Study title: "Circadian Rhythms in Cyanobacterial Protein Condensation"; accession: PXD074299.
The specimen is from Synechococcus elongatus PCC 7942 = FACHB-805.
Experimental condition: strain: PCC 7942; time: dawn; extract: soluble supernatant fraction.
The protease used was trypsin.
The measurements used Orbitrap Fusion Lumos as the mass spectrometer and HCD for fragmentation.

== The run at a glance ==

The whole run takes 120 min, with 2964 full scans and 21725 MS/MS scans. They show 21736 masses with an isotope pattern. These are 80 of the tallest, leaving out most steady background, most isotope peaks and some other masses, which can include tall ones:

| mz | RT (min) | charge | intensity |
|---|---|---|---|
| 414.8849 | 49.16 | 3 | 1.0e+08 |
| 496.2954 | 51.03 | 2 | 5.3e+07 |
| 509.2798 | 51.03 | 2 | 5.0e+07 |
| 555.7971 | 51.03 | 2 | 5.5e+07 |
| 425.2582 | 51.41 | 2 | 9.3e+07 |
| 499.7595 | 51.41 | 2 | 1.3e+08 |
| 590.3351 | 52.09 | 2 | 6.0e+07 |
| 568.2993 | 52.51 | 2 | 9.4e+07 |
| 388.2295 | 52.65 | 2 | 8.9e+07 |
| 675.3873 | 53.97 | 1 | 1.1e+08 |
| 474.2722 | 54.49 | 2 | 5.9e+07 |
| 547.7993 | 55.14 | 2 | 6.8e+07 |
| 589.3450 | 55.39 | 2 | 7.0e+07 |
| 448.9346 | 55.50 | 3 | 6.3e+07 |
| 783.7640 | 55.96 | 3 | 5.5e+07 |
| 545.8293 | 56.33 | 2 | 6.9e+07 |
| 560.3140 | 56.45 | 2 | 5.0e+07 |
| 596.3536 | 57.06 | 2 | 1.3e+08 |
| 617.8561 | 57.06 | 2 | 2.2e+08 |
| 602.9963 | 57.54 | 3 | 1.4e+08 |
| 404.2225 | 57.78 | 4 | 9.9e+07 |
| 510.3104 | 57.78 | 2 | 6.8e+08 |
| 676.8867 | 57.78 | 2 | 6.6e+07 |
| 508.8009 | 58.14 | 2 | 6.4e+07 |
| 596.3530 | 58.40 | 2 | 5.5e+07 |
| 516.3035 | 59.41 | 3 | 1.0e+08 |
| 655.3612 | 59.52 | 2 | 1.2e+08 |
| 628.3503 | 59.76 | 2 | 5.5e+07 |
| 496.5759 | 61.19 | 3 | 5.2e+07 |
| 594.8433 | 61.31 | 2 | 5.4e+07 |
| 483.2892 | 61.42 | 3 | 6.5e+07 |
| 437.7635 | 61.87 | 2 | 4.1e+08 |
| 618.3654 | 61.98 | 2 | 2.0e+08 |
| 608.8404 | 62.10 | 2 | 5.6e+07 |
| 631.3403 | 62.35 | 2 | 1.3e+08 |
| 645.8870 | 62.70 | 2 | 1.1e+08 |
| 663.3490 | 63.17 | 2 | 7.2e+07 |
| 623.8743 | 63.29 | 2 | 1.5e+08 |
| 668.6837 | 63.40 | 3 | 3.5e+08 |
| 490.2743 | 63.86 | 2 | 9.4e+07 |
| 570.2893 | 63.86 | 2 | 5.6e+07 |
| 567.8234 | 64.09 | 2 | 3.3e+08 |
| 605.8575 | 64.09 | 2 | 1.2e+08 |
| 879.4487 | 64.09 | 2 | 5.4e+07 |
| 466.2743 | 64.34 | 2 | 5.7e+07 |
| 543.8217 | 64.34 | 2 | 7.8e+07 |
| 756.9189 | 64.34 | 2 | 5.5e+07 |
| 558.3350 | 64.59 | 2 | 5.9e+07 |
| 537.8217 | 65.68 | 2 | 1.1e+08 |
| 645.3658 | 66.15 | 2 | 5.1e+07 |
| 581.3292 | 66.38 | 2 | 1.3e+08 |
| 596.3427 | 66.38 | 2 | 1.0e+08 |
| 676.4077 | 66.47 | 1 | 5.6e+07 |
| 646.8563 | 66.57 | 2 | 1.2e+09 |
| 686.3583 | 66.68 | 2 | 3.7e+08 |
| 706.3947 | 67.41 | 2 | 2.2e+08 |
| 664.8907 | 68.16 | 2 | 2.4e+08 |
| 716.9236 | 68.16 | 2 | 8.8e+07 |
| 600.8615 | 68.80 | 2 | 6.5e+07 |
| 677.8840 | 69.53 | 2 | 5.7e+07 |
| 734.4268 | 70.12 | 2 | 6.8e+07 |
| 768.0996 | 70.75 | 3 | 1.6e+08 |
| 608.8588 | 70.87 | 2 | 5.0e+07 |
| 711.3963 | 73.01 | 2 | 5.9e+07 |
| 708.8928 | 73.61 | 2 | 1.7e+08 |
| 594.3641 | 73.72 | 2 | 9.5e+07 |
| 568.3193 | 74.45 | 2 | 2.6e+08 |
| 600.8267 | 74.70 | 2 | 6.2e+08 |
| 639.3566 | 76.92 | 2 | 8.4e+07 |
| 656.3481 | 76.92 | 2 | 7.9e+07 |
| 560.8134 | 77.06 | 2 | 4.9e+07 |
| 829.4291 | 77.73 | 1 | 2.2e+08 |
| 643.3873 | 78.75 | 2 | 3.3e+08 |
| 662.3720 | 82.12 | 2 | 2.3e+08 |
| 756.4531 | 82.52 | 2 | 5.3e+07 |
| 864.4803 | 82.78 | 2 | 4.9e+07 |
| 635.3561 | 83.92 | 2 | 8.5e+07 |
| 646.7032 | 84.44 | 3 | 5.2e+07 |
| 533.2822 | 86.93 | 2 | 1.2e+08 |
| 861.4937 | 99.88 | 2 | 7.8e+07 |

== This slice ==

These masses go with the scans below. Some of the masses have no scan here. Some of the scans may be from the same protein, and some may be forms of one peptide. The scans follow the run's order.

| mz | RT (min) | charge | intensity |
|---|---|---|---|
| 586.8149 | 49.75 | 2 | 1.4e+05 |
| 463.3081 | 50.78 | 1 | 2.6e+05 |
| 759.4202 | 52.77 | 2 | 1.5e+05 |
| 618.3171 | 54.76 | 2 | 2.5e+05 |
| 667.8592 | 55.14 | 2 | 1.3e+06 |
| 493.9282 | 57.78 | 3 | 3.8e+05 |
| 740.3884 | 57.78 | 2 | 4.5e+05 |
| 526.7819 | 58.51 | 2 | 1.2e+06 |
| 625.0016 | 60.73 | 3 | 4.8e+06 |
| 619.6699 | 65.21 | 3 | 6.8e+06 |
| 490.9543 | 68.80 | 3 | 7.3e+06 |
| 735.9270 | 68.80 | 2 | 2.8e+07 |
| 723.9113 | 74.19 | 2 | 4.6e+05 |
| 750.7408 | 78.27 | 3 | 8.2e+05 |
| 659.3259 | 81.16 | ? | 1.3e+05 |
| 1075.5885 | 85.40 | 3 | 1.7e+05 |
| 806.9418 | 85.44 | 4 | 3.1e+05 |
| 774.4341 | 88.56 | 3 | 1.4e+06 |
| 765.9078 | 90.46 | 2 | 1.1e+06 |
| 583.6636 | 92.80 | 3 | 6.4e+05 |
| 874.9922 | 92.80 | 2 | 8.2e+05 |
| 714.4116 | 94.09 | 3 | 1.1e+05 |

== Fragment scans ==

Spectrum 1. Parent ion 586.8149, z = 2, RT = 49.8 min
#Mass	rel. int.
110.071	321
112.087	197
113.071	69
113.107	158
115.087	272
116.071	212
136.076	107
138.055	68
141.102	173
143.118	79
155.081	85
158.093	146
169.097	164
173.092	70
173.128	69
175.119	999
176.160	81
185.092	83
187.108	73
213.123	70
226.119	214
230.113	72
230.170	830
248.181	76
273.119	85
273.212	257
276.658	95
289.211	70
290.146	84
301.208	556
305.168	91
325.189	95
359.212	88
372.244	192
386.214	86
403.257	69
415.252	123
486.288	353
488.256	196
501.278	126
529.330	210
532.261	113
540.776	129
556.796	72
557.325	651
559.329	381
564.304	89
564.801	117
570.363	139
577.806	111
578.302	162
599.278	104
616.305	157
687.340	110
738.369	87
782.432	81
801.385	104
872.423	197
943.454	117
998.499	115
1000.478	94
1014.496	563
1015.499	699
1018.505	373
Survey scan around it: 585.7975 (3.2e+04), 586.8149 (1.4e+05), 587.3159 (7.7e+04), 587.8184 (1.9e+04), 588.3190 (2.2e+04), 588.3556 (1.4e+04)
First choice: [TMT6plex]-AANAPQTDR
P(correct): 0.99
Peak labels: 112.087 (imm. R-NH3) | 158.093 (y1-NH3) | 175.119 (y1) | 230.170 (tag ion) | 273.119 (y2-NH3) | 273.212 (a1) | 290.146 (y2) | 301.208 (b1) | 372.244 (b2) | 486.288 (b3) | 529.330 (a4) | 557.325 (b4) | 577.806 (parent-H2O 2+) | 578.302 (parent-NH3 2+) | 599.278 (y5-NH3) | 616.305 (y5) | 687.340 (y6) | 782.432 (b6) | 801.385 (y7) | 872.423 (y8)

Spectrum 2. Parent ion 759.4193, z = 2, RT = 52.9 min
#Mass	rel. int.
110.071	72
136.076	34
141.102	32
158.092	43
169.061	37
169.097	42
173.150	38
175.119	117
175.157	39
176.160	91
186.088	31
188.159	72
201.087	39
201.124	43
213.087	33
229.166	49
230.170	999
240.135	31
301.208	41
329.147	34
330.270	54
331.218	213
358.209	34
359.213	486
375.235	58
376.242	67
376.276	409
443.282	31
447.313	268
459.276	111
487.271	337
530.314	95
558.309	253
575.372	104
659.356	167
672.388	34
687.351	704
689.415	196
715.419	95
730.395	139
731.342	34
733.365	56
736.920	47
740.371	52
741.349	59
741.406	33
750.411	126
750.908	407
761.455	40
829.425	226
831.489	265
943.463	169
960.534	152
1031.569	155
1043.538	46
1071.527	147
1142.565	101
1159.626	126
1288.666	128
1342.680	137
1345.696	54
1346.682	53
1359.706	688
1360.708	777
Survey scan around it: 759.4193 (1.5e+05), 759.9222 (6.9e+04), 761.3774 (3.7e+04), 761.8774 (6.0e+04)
First choice: [TMT6plex]-EQAEAANQAK[TMT6plex]
P(correct): 0.99
Peak labels: 158.092 (int AN-CO) | 186.088 (int AN) | 201.087 (int AE) | 230.170 (tag ion) | 329.147 (int QAE) | 331.218 (a1) | 359.213 (b1) | 376.276 (y1) | 447.313 (y2) | 459.276 (a2) | 487.271 (b2) | 530.314 (a3) | 558.309 (b3) | 575.372 (y3) | 659.356 (a4) | 672.388 (y4-NH3) | 687.351 (b4) | 689.415 (y4) | 740.371 (b5-H2O) | 750.411 (parent-H2O 2+) | 750.908 (parent-NH3 2+) | 829.425 (b6) | 831.489 (y6) | 943.463 (b7) | 960.534 (y7) | 1031.569 (y8) | 1043.538 (a8) | 1071.527 (b8) | 1142.565 (b9) | 1159.626 (y9)

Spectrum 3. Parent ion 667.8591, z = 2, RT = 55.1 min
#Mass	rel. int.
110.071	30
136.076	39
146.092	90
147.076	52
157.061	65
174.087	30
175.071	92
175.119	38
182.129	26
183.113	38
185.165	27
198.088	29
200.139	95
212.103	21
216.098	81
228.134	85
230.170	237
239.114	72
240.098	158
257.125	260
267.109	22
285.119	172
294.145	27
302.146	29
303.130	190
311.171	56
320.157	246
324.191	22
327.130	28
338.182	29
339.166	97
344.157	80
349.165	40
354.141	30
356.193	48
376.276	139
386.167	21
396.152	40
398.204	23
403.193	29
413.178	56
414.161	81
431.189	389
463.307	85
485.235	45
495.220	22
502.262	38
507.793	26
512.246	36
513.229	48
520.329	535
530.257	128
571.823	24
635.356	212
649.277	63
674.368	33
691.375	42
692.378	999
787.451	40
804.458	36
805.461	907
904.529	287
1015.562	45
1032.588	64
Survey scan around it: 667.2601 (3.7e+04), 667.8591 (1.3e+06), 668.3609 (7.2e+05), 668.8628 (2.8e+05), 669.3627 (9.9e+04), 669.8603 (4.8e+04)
First choice: SSQQVLGDGSK[TMT6plex]
P(correct): 0.99
Peak labels: 147.076 (a2) | 157.061 (b2-H2O) | 175.071 (b2) | 198.088 (int SQ-H2O) | 200.139 (int QV-CO) | 216.098 (int SQ) | 228.134 (int QV) | 230.170 (tag ion) | 257.125 (int QQ) | 285.119 (b3-H2O) | 303.130 (b3) | 338.182 (y5-NH3 2+) | 344.157 (int SQQ) | 356.193 (int QQV) | 376.276 (y1) | 403.193 (a4) | 413.178 (b4-H2O) | 414.161 (b4-NH3) | 431.189 (b4) | 463.307 (y2) | 502.262 (a5) | 507.793 (y8-H2O 2+) | 512.246 (b5-H2O) | 513.229 (b5-NH3) | 520.329 (y3) | 530.257 (b5) | 571.823 (y9-H2O 2+) | 635.356 (y4) | 674.368 (y5-H2O) | 692.378 (y5) | 787.451 (y6-H2O) | 805.461 (y6) | 904.529 (y7) | 1015.562 (y8-NH3) | 1032.588 (y8)

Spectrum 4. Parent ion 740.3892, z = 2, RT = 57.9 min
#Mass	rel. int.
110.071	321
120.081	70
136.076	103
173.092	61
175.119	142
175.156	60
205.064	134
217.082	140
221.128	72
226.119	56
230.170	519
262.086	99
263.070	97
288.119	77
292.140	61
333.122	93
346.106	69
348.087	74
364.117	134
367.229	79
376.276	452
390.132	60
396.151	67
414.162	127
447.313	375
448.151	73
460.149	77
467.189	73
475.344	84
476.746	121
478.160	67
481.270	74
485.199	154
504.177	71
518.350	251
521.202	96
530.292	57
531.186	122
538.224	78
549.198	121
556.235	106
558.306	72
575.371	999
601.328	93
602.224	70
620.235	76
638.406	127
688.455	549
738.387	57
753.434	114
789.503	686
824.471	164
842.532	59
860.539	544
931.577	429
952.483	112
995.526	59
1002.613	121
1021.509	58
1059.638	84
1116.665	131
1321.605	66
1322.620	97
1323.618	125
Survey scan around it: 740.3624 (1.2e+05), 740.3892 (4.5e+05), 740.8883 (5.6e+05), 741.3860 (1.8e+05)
First choice: TDM[Oxidation]GGAAATLGAAK[TMT6plex]
P(correct): 0.99
Peak labels: 173.092 (int AT) | 205.064 (int M[Oxidation]G) | 217.082 (b2) | 230.170 (tag ion) | 262.086 (int M[Oxidation]GG) | 263.070 (int DM[Oxidation]) | 333.122 (int M[Oxidation]GGA) | 346.106 (b3-H2O) | 364.117 (b3) | 376.276 (y1) | 414.162 (b5-CH4SO) | 447.313 (y2) | 460.149 (b5-H2O) | 478.160 (b5) | 485.199 (b6-CH4SO) | 518.350 (y3) | 521.202 (a6) | 531.186 (b6-H2O) | 549.198 (b6) | 556.235 (b7-CH4SO) | 575.371 (y4) | 602.224 (b7-H2O) | 620.235 (b7) | 688.455 (y5) | 789.503 (y6) | 842.532 (y7-H2O) | 860.539 (y7) | 931.577 (y8) | 1002.613 (y9) | 1059.638 (y10) | 1116.665 (y11)

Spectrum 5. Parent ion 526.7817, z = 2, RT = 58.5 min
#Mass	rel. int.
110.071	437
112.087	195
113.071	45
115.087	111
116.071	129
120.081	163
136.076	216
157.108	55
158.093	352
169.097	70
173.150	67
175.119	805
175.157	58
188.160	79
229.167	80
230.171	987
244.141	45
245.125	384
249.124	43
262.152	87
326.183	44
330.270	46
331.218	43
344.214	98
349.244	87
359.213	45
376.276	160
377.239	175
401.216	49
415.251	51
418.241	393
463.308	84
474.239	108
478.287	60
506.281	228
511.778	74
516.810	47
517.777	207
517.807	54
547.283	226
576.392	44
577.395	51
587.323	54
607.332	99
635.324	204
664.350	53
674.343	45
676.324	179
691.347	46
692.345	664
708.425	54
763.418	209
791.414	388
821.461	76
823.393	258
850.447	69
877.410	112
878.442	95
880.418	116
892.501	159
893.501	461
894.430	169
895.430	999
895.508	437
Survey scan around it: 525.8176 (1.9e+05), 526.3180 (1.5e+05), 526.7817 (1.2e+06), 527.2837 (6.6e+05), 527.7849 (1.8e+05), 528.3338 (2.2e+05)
First choice: [TMT6plex]-FEEGVSR
P(correct): 0.99
Peak labels: 112.087 (imm. R-NH3) | 120.081 (imm. F) | 157.108 (y1-H2O) | 158.093 (y1-NH3) | 175.119 (y1) | 230.171 (tag ion) | 244.141 (y2-H2O) | 245.125 (y2-NH3) | 262.152 (y2) | 349.244 (a1) | 377.239 (b1) | 401.216 (y4-NH3) | 418.241 (y4) | 478.287 (a2) | 506.281 (b2) | 517.777 (parent-H2O 2+) | 547.283 (y5) | 607.332 (a3) | 635.324 (b3) | 664.350 (a4) | 676.324 (y6) | 692.345 (b4) | 763.418 (a5) | 791.414 (b5) | 850.447 (a6) | 878.442 (b6)

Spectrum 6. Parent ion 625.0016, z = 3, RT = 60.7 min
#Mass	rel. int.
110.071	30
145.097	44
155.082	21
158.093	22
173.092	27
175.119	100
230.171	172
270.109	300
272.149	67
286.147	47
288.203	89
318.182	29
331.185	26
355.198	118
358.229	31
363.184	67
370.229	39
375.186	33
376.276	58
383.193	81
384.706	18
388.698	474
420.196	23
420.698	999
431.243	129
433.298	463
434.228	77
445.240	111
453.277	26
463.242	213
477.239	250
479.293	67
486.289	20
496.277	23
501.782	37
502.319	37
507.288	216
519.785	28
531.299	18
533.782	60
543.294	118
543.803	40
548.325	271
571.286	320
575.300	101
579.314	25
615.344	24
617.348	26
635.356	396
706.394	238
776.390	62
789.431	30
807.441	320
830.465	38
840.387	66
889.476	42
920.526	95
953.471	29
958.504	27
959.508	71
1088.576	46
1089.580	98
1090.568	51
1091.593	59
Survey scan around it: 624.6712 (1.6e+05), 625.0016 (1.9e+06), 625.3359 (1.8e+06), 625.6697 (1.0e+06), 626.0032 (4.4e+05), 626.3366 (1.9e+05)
First choice: [TMT6plex]-GM[Oxidation]HPGDILTASN[Deamidated]GK[TMT6plex]
P(correct): 0.98
Peak labels: 110.071 (imm. H) | 145.097 (int TA-CO) | 155.082 (int PG) | 173.092 (int TA) | 230.171 (tag ion) | 270.109 (int PGD) | 286.147 (b3 2+) | 318.182 (y4 2+) | 363.184 (b5 2+) | 370.229 (b2-CH4SO) | 376.276 (y1) | 383.193 (int PGDI) | 420.698 (b6 2+) | 433.298 (y2) | 434.228 (b2) | 477.239 (b7 2+) | 496.277 (int PGDIL) | 507.288 (b3-CH4SO) | 531.299 (y3-NH3) | 533.782 (b8 2+) | 543.294 (a3) | 548.325 (y3) | 571.286 (b3) | 575.300 (b9-H2O 2+) | 617.348 (y4-H2O) | 635.356 (y4) | 706.394 (y5) | 776.390 (b6-CH4SO) | 789.431 (y6-H2O) | 807.441 (y6) | 840.387 (b6) | 889.476 (b7-CH4SO) | 920.526 (y7) | 953.471 (b7)

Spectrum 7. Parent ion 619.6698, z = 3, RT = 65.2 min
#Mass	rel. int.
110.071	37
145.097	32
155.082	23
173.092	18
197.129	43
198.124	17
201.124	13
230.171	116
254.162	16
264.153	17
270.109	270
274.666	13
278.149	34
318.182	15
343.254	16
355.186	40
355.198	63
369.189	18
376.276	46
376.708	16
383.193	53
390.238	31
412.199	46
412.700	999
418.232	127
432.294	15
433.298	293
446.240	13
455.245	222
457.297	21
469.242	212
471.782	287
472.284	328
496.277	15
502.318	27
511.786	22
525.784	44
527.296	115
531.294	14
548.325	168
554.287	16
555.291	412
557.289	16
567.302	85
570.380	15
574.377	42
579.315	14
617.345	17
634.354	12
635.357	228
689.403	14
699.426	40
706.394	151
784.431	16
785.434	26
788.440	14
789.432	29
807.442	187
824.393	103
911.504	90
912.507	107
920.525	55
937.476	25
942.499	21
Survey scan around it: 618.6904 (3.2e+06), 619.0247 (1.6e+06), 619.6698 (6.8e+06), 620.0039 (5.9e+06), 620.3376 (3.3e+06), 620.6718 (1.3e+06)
Relative to scan 6, this peptide measures about 16.00 Da lighter. The peaks in common include that scan's y1, y2, y3, y4, y4 2+, y5, y6 and y7. Shifted by that mass, divided by the ion's charge: that scan's b2 to 418.232, b3 to 555.291, b3 2+ to 278.149, b5 2+ to 355.186, b6 to 824.393.
First choice: [TMT6plex]-GMHPGDILTASN[Deamidated]GK[TMT6plex]
P(correct): 0.99
Peak labels: 110.071 (imm. H) | 145.097 (int TA-CO) | 155.082 (int PG) | 173.092 (int TA) | 230.171 (tag ion) | 270.109 (int PGD) | 274.666 (y3 2+) | 278.149 (b3 2+) | 318.182 (y4 2+) | 355.186 (b5 2+) | 376.276 (y1) | 383.193 (int PGDI) | 390.238 (a2) | 412.700 (b6 2+) | 418.232 (b2) | 433.298 (y2) | 469.242 (b7 2+) | 496.277 (int PGDIL) | 525.784 (b8 2+) | 527.296 (a3) | 531.294 (y3-NH3) | 548.325 (y3) | 555.291 (b3) | 567.302 (b9-H2O 2+) | 617.345 (y4-H2O) | 635.357 (y4) | 706.394 (y5) | 789.432 (y6-H2O) | 807.442 (y6) | 824.393 (b6) | 920.525 (y7) | 937.476 (b7)

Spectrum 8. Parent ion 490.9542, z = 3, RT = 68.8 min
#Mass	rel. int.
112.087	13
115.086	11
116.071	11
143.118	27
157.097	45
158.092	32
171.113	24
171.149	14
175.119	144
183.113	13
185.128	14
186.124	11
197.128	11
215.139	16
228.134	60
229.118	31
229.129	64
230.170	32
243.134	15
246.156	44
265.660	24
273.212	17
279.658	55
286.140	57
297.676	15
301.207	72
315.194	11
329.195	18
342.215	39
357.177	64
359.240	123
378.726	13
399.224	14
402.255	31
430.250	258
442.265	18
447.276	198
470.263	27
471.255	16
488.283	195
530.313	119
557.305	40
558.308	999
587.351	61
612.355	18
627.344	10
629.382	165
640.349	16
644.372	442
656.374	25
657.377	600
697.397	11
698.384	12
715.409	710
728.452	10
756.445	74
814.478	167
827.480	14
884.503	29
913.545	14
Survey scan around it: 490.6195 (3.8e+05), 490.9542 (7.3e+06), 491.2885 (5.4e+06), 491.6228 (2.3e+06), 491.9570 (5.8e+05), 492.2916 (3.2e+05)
First choice: [TMT6plex]-AEQVVAGVELAR
P(correct): 0.99
Peak labels: 112.087 (imm. R-NH3) | 143.118 (int VA-CO) | 157.097 (int GV) | 158.092 (y1-NH3) | 171.113 (int VA) | 175.119 (y1) | 185.128 (int LA) | 215.139 (int EL-CO) | 228.134 (int QV) | 229.118 (int VE) | 229.129 (y2-NH3) | 230.170 (tag ion) | 243.134 (int EL) | 246.156 (y2) | 273.212 (a1) | 286.140 (int GVE) | 301.207 (b1) | 342.215 (y3-NH3) | 357.177 (int EQV) | 359.240 (y3) | 399.224 (int GVEL) | 402.255 (a2) | 430.250 (b2) | 471.255 (y4-NH3) | 488.283 (y4) | 530.313 (a3) | 558.308 (b3) | 587.351 (y5) | 627.344 (y6-NH3) | 629.382 (a4) | 640.349 (b4-NH3) | 644.372 (y6) | 657.377 (b4) | 697.397 (y7-H2O) | 698.384 (y7-NH3) | 715.409 (y7) | 728.452 (a5) | 756.445 (b5) | 814.478 (y8) | 827.480 (b6) | 884.503 (b7) | 913.545 (y9)

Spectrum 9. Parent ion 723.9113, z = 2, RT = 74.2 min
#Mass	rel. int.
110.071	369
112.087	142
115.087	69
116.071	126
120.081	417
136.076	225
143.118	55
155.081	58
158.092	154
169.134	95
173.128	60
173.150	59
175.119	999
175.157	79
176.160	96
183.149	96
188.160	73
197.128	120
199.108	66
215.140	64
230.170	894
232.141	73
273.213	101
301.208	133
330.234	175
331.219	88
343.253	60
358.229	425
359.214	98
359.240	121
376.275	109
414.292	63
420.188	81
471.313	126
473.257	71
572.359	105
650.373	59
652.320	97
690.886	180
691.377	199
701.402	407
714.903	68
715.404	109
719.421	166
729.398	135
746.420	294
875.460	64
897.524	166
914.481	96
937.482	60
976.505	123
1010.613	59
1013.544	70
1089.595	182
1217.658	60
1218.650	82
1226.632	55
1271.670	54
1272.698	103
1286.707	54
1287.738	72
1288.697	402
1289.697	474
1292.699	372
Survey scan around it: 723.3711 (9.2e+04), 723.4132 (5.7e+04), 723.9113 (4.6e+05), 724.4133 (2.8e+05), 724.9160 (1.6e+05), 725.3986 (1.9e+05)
First choice: [TMT6plex]-QLTEPVIFDR
P(correct): 0.99
Peak labels: 112.087 (imm. R-NH3) | 120.081 (imm. F) | 158.092 (y1-NH3) | 169.134 (int PV-CO) | 175.119 (y1) | 197.128 (int PV) | 215.140 (int LT) | 230.170 (tag ion) | 330.234 (a1) | 358.229 (b1) | 420.188 (y3-NH3) | 471.313 (b2) | 572.359 (b3) | 701.402 (b4) | 714.903 (parent-H2O 2+) | 715.404 (parent-NH3 2+) | 729.398 (y6-NH3) | 746.420 (y6) | 875.460 (y7) | 897.524 (b6) | 976.505 (y8) | 1010.613 (b7) | 1089.595 (y9) | 1272.698 (b9)

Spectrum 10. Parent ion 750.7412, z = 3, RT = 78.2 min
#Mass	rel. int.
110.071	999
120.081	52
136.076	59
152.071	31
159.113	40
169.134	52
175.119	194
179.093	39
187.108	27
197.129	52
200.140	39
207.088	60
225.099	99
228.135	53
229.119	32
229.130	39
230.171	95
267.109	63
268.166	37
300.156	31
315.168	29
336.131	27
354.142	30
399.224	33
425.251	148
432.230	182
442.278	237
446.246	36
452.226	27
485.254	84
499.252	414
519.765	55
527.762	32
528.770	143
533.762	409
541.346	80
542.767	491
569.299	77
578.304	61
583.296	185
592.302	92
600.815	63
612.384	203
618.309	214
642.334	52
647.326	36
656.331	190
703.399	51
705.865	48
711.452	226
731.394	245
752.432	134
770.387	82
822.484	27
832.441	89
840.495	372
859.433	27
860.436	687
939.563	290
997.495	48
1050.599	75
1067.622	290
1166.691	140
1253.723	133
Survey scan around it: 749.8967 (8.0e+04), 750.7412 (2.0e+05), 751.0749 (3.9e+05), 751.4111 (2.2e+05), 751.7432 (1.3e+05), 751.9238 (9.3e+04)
First choice: [TMT6plex]-SDWLEHSVQVEVAVPVAR
P(correct): 0.99
Peak labels: 110.071 (imm. H) | 159.113 (int SV-CO) | 169.134 (int VP-CO) | 175.119 (y1) | 187.108 (int SV) | 197.129 (int VP) | 200.140 (int VQ-CO) | 207.088 (int HS-H2O) | 225.099 (int HS) | 228.135 (int VQ) | 229.119 (int VE) | 229.130 (y2-NH3) | 230.171 (tag ion) | 267.109 (int EH) | 268.166 (int AVP) | 300.156 (int EVA) | 315.168 (int SVQ) | 336.131 (int EHS-H2O) | 354.142 (int EHS) | 399.224 (int VEVA) | 425.251 (y4-NH3) | 432.230 (b2) | 442.278 (y4) | 452.226 (int HSVQ) | 499.252 (b6 2+) | 533.762 (b7-H2O 2+) | 541.346 (y5) | 542.767 (b7 2+) | 583.296 (b8-H2O 2+) | 592.302 (b8 2+) | 612.384 (y6) | 618.309 (b3) | 647.326 (b9-H2O 2+) | 656.331 (b9 2+) | 703.399 (a4) | 705.865 (b10 2+) | 711.452 (y7) | 731.394 (b4) | 770.387 (b11 2+) | 822.484 (y8-H2O) | 832.441 (a5) | 840.495 (y8) | 860.436 (b5) | 939.563 (y9) | 997.495 (b6) | 1050.599 (y10-NH3) | 1067.622 (y10) | 1166.691 (y11) | 1253.723 (y12)

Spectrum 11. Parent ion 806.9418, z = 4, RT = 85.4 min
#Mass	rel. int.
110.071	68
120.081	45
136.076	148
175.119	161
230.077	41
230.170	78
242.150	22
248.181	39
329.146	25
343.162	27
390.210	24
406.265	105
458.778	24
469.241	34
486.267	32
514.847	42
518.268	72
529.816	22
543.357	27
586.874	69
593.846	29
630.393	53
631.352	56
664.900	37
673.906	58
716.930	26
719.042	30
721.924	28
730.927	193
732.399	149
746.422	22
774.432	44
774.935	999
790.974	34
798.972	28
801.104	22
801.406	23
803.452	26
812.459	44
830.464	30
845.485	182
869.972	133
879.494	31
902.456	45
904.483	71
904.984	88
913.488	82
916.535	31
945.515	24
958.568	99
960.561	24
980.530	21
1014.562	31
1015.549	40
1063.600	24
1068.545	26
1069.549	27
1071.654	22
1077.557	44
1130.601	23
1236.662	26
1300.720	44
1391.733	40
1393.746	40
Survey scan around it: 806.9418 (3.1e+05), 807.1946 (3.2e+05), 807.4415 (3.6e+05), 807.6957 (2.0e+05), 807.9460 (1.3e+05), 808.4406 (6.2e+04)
First choice: [TMT6plex]-K[TMT6plex]VTLQGSSSNYDSVNDLLLTLQQSR
P(correct): 0.99
Peak labels: 136.076 (imm. Y) | 175.119 (y1) | 230.077 (int ND) | 230.170 (tag ion) | 242.150 (int LQ) | 329.146 (int VND) | 343.162 (int NDL) | 390.210 (y3) | 514.847 (b5 2+) | 518.268 (y4) | 543.357 (b6 2+) | 586.874 (b7 2+) | 593.846 (y10 2+) | 630.393 (b8 2+) | 631.352 (y5) | 664.900 (b9-H2O 2+) | 673.906 (b9 2+) | 721.924 (b10-H2O 2+) | 730.927 (b10 2+) | 732.399 (y6) | 803.452 (b11-H2O 2+) | 812.459 (b11 2+) | 845.485 (y7) | 869.972 (b12 2+) | 904.483 (b13-H2O 2+) | 904.984 (b13-H2O 2+ M+1) | 913.488 (b13 2+) | 958.568 (y8) | 1068.545 (b16-H2O 2+) | 1071.654 (y9) | 1077.557 (b16 2+) | 1300.720 (y11)
Likely also present: [TMT6plex]-M[Oxidation]FETILFPVDR, 2+, precursor 806.93. Ions: 486.267 (y4) | 746.422 (y6) | 960.561 (y8) | 980.530 (b6) | 1236.662 (y10)

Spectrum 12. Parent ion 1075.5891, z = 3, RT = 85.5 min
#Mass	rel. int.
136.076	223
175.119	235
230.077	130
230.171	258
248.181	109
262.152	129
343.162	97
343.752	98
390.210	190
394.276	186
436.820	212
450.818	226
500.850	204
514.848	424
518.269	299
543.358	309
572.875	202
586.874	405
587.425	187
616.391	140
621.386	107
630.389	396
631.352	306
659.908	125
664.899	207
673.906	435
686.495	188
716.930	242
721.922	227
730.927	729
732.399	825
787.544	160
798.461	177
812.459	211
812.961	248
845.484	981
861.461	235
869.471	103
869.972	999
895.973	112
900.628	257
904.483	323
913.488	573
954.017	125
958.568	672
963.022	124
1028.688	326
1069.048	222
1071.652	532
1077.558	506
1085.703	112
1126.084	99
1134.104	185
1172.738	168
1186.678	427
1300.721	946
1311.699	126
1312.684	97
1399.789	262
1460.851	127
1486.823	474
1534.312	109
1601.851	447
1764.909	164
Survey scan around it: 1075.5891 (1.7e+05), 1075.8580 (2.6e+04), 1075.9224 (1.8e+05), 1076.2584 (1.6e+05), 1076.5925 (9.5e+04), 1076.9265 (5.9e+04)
The same neutral mass as scan 11, at another charge and at about the same time. Shared peaks include scan 11's y3, y4, y5, y6, y7, y8, y9 and y11.
First choice: [TMT6plex]-K[TMT6plex]VTLQGSSSNYDSVNDLLLTLQQSR
P(correct): 0.99
Peak labels: 136.076 (imm. Y) | 175.119 (y1) | 230.077 (int ND) | 230.171 (tag ion) | 262.152 (y2) | 343.162 (int NDL) | 343.752 (b2 2+) | 390.210 (y3) | 394.276 (b3 2+) | 450.818 (b4 2+) | 514.848 (b5 2+) | 518.269 (y4) | 543.358 (b6 2+) | 586.874 (b7 2+) | 587.425 (b1) | 621.386 (b8-H2O 2+) | 630.389 (b8 2+) | 631.352 (y5) | 664.899 (b9-H2O 2+) | 673.906 (b9 2+) | 686.495 (b2) | 721.922 (b10-H2O 2+) | 730.927 (b10 2+) | 732.399 (y6) | 787.544 (b3) | 812.459 (b11 2+) | 812.961 (b11 2+ M+1) | 845.484 (y7) | 861.461 (b12-NH3 2+) | 869.972 (b12 2+) | 900.628 (b4) | 904.483 (b13-H2O 2+) | 913.488 (b13 2+) | 954.017 (b14-H2O 2+) | 958.568 (y8) | 963.022 (b14 2+) | 1028.688 (b5) | 1069.048 (b16-NH3 2+) | 1071.652 (y9) | 1077.558 (b16 2+) | 1085.703 (b6) | 1134.104 (b17 2+) | 1172.738 (b7) | 1186.678 (y10) | 1300.721 (y11) | 1399.789 (y12) | 1460.851 (b10) | 1486.823 (y13) | 1601.851 (y14) | 1764.909 (y15)

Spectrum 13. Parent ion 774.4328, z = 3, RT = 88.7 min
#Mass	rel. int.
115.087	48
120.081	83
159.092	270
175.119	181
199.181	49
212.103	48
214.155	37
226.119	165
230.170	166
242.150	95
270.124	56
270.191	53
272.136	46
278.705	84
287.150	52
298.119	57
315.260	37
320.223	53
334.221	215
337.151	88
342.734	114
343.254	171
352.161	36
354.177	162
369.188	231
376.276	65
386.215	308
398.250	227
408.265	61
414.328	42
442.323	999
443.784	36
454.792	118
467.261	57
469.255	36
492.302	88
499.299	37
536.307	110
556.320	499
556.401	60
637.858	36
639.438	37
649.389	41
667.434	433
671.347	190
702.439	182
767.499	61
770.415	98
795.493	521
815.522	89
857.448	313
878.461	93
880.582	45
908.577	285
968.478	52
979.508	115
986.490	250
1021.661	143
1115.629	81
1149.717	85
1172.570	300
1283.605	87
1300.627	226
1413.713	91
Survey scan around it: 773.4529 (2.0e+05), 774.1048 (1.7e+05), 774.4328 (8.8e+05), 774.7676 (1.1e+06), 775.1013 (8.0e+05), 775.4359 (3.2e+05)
First choice: [TMT6plex]-LVPQQLIQWESVDGLPNR
P(correct): 0.99
Peak labels: 159.092 (imm. W) | 175.119 (y1) | 212.103 (int PN) | 214.155 (int QL-CO) | 226.119 (int PQ) | 230.170 (tag ion) | 242.150 (int QL) | 272.136 (y2-NH3) | 315.260 (a1) | 343.254 (b1) | 354.177 (int PQQ) | 369.188 (y3-NH3) | 386.215 (y3) | 414.328 (a2) | 442.323 (b2) | 467.261 (int PQQL) | 499.299 (y4) | 556.320 (y5) | 639.438 (a4) | 667.434 (b4) | 671.347 (y6) | 767.499 (a5) | 770.415 (y7) | 795.493 (b5) | 857.448 (y8) | 880.582 (a6) | 908.577 (b6) | 968.478 (y9-H2O) | 986.490 (y9) | 1021.661 (b7) | 1149.717 (b8) | 1172.570 (y10) | 1283.605 (y11-NH3) | 1300.627 (y11) | 1413.713 (y12)
Likely also present: [TMT6plex]-YVPIIADGGLITGGDIC[Carbamidomethyl]K[TMT6plex], 3+, precursor 774.10. Ions: 376.276 (y1) | 492.302 (b2) | 536.307 (y2) | 649.389 (y3) | 702.439 (b4) | 815.522 (b5) | 878.461 (y6) | 979.508 (y7) | 1115.629 (b9)

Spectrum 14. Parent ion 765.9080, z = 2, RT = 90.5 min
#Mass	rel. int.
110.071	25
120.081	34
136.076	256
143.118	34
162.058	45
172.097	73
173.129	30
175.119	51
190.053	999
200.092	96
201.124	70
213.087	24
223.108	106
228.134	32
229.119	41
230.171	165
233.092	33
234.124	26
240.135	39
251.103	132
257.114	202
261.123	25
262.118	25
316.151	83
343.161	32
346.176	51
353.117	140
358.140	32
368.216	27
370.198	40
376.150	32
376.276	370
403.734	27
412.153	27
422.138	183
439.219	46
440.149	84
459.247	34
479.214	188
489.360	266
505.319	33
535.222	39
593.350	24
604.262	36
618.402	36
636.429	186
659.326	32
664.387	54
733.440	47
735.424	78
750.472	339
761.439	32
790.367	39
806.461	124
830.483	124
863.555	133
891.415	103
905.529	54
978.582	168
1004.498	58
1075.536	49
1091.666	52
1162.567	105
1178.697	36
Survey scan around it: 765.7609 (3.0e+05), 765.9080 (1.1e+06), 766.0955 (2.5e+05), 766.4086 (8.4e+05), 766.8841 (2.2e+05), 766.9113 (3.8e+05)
First choice: [Acetyl]-M[Oxidation]YSLDINFLK[TMT6plex]
P(correct): 0.99
Peak labels: 120.081 (imm. F) | 136.076 (imm. Y) | 162.058 (a1) | 173.129 (int SL-CO) | 190.053 (b1) | 201.124 (int SL) | 223.108 (int YS-CO) | 228.134 (int IN) | 229.119 (int LD) | 230.171 (tag ion) | 233.092 (int YS-H2O) | 234.124 (int NF-CO) | 251.103 (int YS) | 262.118 (int NF) | 316.151 (int SLD) | 343.161 (int DIN) | 353.117 (b2) | 376.150 (b3-CH4SO) | 376.276 (y1) | 412.153 (a3) | 422.138 (b3-H2O) | 440.149 (b3) | 479.214 (int YSLD) | 489.360 (y2) | 535.222 (b4-H2O) | 604.262 (b5-CH4SO) | 636.429 (y3) | 733.440 (y4-NH3) | 750.472 (y4) | 863.555 (y5) | 978.582 (y6) | 1091.666 (y7) | 1178.697 (y8)
Likely also present: [TMT6plex]-SYLAAAVQMTSLPDLEK[TMT6plex], 3+, precursor 765.76. Ions: 505.319 (y2) | 593.350 (b3) | 618.402 (y3) | 664.387 (b4) | 735.424 (b5) | 806.461 (b6) | 830.483 (y5) | 905.529 (b7)

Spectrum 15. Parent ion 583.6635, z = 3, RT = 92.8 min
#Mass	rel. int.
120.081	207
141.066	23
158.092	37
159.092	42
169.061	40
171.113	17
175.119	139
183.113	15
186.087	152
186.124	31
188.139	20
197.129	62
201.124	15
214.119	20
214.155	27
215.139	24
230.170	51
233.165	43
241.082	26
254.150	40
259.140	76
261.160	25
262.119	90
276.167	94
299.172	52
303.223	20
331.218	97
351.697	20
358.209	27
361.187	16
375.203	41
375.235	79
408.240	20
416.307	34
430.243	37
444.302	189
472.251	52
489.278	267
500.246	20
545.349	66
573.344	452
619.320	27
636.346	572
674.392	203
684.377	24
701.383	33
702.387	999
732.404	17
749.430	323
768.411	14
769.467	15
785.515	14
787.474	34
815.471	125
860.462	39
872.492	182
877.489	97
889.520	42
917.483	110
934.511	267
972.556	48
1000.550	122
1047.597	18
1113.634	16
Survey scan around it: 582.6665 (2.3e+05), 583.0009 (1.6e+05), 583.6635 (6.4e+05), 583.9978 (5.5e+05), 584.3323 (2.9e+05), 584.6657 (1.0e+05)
First choice: [TMT6plex]-TLEEIGQLFNVTR
P(correct): 0.99
Peak labels: 120.081 (imm. F) | 158.092 (y1-NH3) | 171.113 (int IG) | 175.119 (y1) | 183.113 (int VT-H2O) | 186.087 (int GQ) | 186.124 (int NV-CO) | 201.124 (int VT) | 214.119 (int NV) | 230.170 (tag ion) | 233.165 (int LF-CO) | 259.140 (y2-NH3) | 261.160 (int LF) | 262.119 (int FN) | 276.167 (y2) | 299.172 (int IGQ) | 303.223 (a1) | 331.218 (b1) | 358.209 (y3-NH3) | 361.187 (int FNV) | 375.203 (int LFN) | 375.235 (y3) | 416.307 (a2) | 430.243 (y7-H2O 2+) | 444.302 (b2) | 472.251 (y4-NH3) | 489.278 (y4) | 545.349 (a3) | 573.344 (b3) | 619.320 (y5-NH3) | 636.346 (y5) | 674.392 (a4) | 684.377 (b4-H2O) | 702.387 (b4) | 732.404 (y6-NH3) | 749.430 (y6) | 787.474 (a5) | 815.471 (b5) | 860.462 (y7-NH3) | 872.492 (b6) | 877.489 (y7) | 917.483 (y8-NH3) | 934.511 (y8) | 972.556 (a7) | 1000.550 (b7) | 1047.597 (y9) | 1113.634 (b8)

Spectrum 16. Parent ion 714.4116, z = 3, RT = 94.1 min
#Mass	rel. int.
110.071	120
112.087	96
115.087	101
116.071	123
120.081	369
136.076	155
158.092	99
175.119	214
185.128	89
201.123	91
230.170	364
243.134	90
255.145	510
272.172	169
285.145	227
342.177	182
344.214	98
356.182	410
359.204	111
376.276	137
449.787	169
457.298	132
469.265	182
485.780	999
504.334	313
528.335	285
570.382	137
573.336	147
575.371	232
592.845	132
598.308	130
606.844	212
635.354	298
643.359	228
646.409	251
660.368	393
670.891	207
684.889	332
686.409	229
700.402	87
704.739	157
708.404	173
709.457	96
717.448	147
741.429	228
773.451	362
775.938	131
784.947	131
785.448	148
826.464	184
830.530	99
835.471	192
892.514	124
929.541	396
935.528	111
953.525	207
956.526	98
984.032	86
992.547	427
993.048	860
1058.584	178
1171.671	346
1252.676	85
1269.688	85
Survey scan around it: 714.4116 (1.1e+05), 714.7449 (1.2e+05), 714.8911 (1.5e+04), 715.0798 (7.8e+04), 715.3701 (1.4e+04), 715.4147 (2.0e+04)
First choice: [TMT6plex]-NLLREDLEGVLSTLSPR
P(correct): 0.99
Peak labels: 112.087 (imm. R-NH3) | 158.092 (y1-NH3) | 175.119 (y1) | 201.123 (int LS) | 230.170 (tag ion) | 243.134 (int LE) | 255.145 (y2-NH3) | 272.172 (y2) | 342.177 (y3-NH3) | 344.214 (b1) | 359.204 (y3) | 457.298 (b2) | 485.780 (b6 2+) | 570.382 (b3) | 573.336 (y5) | 606.844 (b8 2+) | 635.354 (b9 2+) | 660.368 (y6) | 684.889 (b10 2+) | 708.404 (parent-H2O 3+) | 709.457 (b4-NH3) | 741.429 (b11 2+) | 773.451 (y7) | 775.938 (b12-H2O 2+) | 784.947 (b12 2+) | 785.448 (b12 2+ M+1) | 826.464 (b13-H2O 2+) | 835.471 (b13 2+) | 929.541 (y9) | 935.528 (b15 2+) | 953.525 (b6-NH3) | 1058.584 (y10) | 1171.671 (y11) | 1252.676 (b9-NH3)

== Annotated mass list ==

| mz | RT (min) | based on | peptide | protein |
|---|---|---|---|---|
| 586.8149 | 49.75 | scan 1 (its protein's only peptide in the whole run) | [TMT6plex]-AANAPQTDR | sphS (rests on one peptide) |
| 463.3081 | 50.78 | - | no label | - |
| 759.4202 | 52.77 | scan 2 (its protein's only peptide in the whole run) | [TMT6plex]-EQAEAANQAK[TMT6plex] | Circadian input-output histidine kinase CikA (Q31M73) (rests on one peptide) |
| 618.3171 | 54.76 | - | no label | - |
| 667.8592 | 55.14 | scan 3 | SSQQVLGDGSK[TMT6plex] | petA |
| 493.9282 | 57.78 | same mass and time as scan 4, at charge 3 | TDM[Oxidation]GGAAATLGAAK[TMT6plex] | pepA |
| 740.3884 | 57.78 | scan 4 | TDM[Oxidation]GGAAATLGAAK[TMT6plex] | pepA |
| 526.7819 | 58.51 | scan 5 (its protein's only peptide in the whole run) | [TMT6plex]-FEEGVSR | Osmotic signal transduction related protein (Q31PB3) (rests on one peptide) |
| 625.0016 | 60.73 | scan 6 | [TMT6plex]-GM[Oxidation]HPGDILTASN[Deamidated]GK[TMT6plex] | pepA |
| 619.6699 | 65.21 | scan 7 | [TMT6plex]-GMHPGDILTASN[Deamidated]GK[TMT6plex] | pepA |
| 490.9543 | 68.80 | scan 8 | [TMT6plex]-AEQVVAGVELAR | pepA |
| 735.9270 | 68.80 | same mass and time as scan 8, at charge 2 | [TMT6plex]-AEQVVAGVELAR | pepA |
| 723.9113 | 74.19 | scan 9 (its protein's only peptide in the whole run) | [TMT6plex]-QLTEPVIFDR | histidine kinase (Q8KPT8) (rests on one peptide) |
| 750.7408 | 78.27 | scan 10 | [TMT6plex]-SDWLEHSVQVEVAVPVAR | Coenzyme Q-binding protein COQ10 START domain-containing protein (Q31N28) |
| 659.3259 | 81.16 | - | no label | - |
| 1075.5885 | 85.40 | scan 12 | [TMT6plex]-K[TMT6plex]VTLQGSSSNYDSVNDLLLTLQQSR | Tfp pilus assembly protein PilN-like (Q31KD7) |
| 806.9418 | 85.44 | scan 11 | [TMT6plex]-K[TMT6plex]VTLQGSSSNYDSVNDLLLTLQQSR | Tfp pilus assembly protein PilN-like (Q31KD7) |
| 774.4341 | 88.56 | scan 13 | [TMT6plex]-LVPQQLIQWESVDGLPNR | Coenzyme Q-binding protein COQ10 START domain-containing protein (Q31N28) |
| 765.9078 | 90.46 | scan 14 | [Acetyl]-M[Oxidation]YSLDINFLK[TMT6plex] | Tfp pilus assembly protein PilN-like (Q31KD7) |
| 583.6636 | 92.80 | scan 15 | [TMT6plex]-TLEEIGQLFNVTR | sigA1 |
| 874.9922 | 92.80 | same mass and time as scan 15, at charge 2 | [TMT6plex]-TLEEIGQLFNVTR | sigA1 |
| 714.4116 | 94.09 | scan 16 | [TMT6plex]-NLLREDLEGVLSTLSPR | sigA1 |

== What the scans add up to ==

- Scans 4, 6, 7 and 8: 3 peptides of Probable cytosol aminopeptidase (pepA, O06865). These scans cover residues 166-177, 279-292 and 318-331 of its 486 residues.
- Scans 10 and 13: 2 peptides of Coenzyme Q-binding protein COQ10 START domain-containing protein (Synpcc7942_1511, Q31N28). These scans cover residues 2-19 and 70-87 of its 145 residues.
- Scans 11, 12 and 14: 2 peptides of Tfp pilus assembly protein PilN-like (Synpcc7942_2452, Q31KD7). These scans cover residues 1-10 and 139-163 of its 238 residues.
- Scans 15 and 16: 2 peptides of RNA polymerase sigma factor SigA1 (sigA1, P38023). These scans cover residues 325-341 and 359-371 of its 399 residues.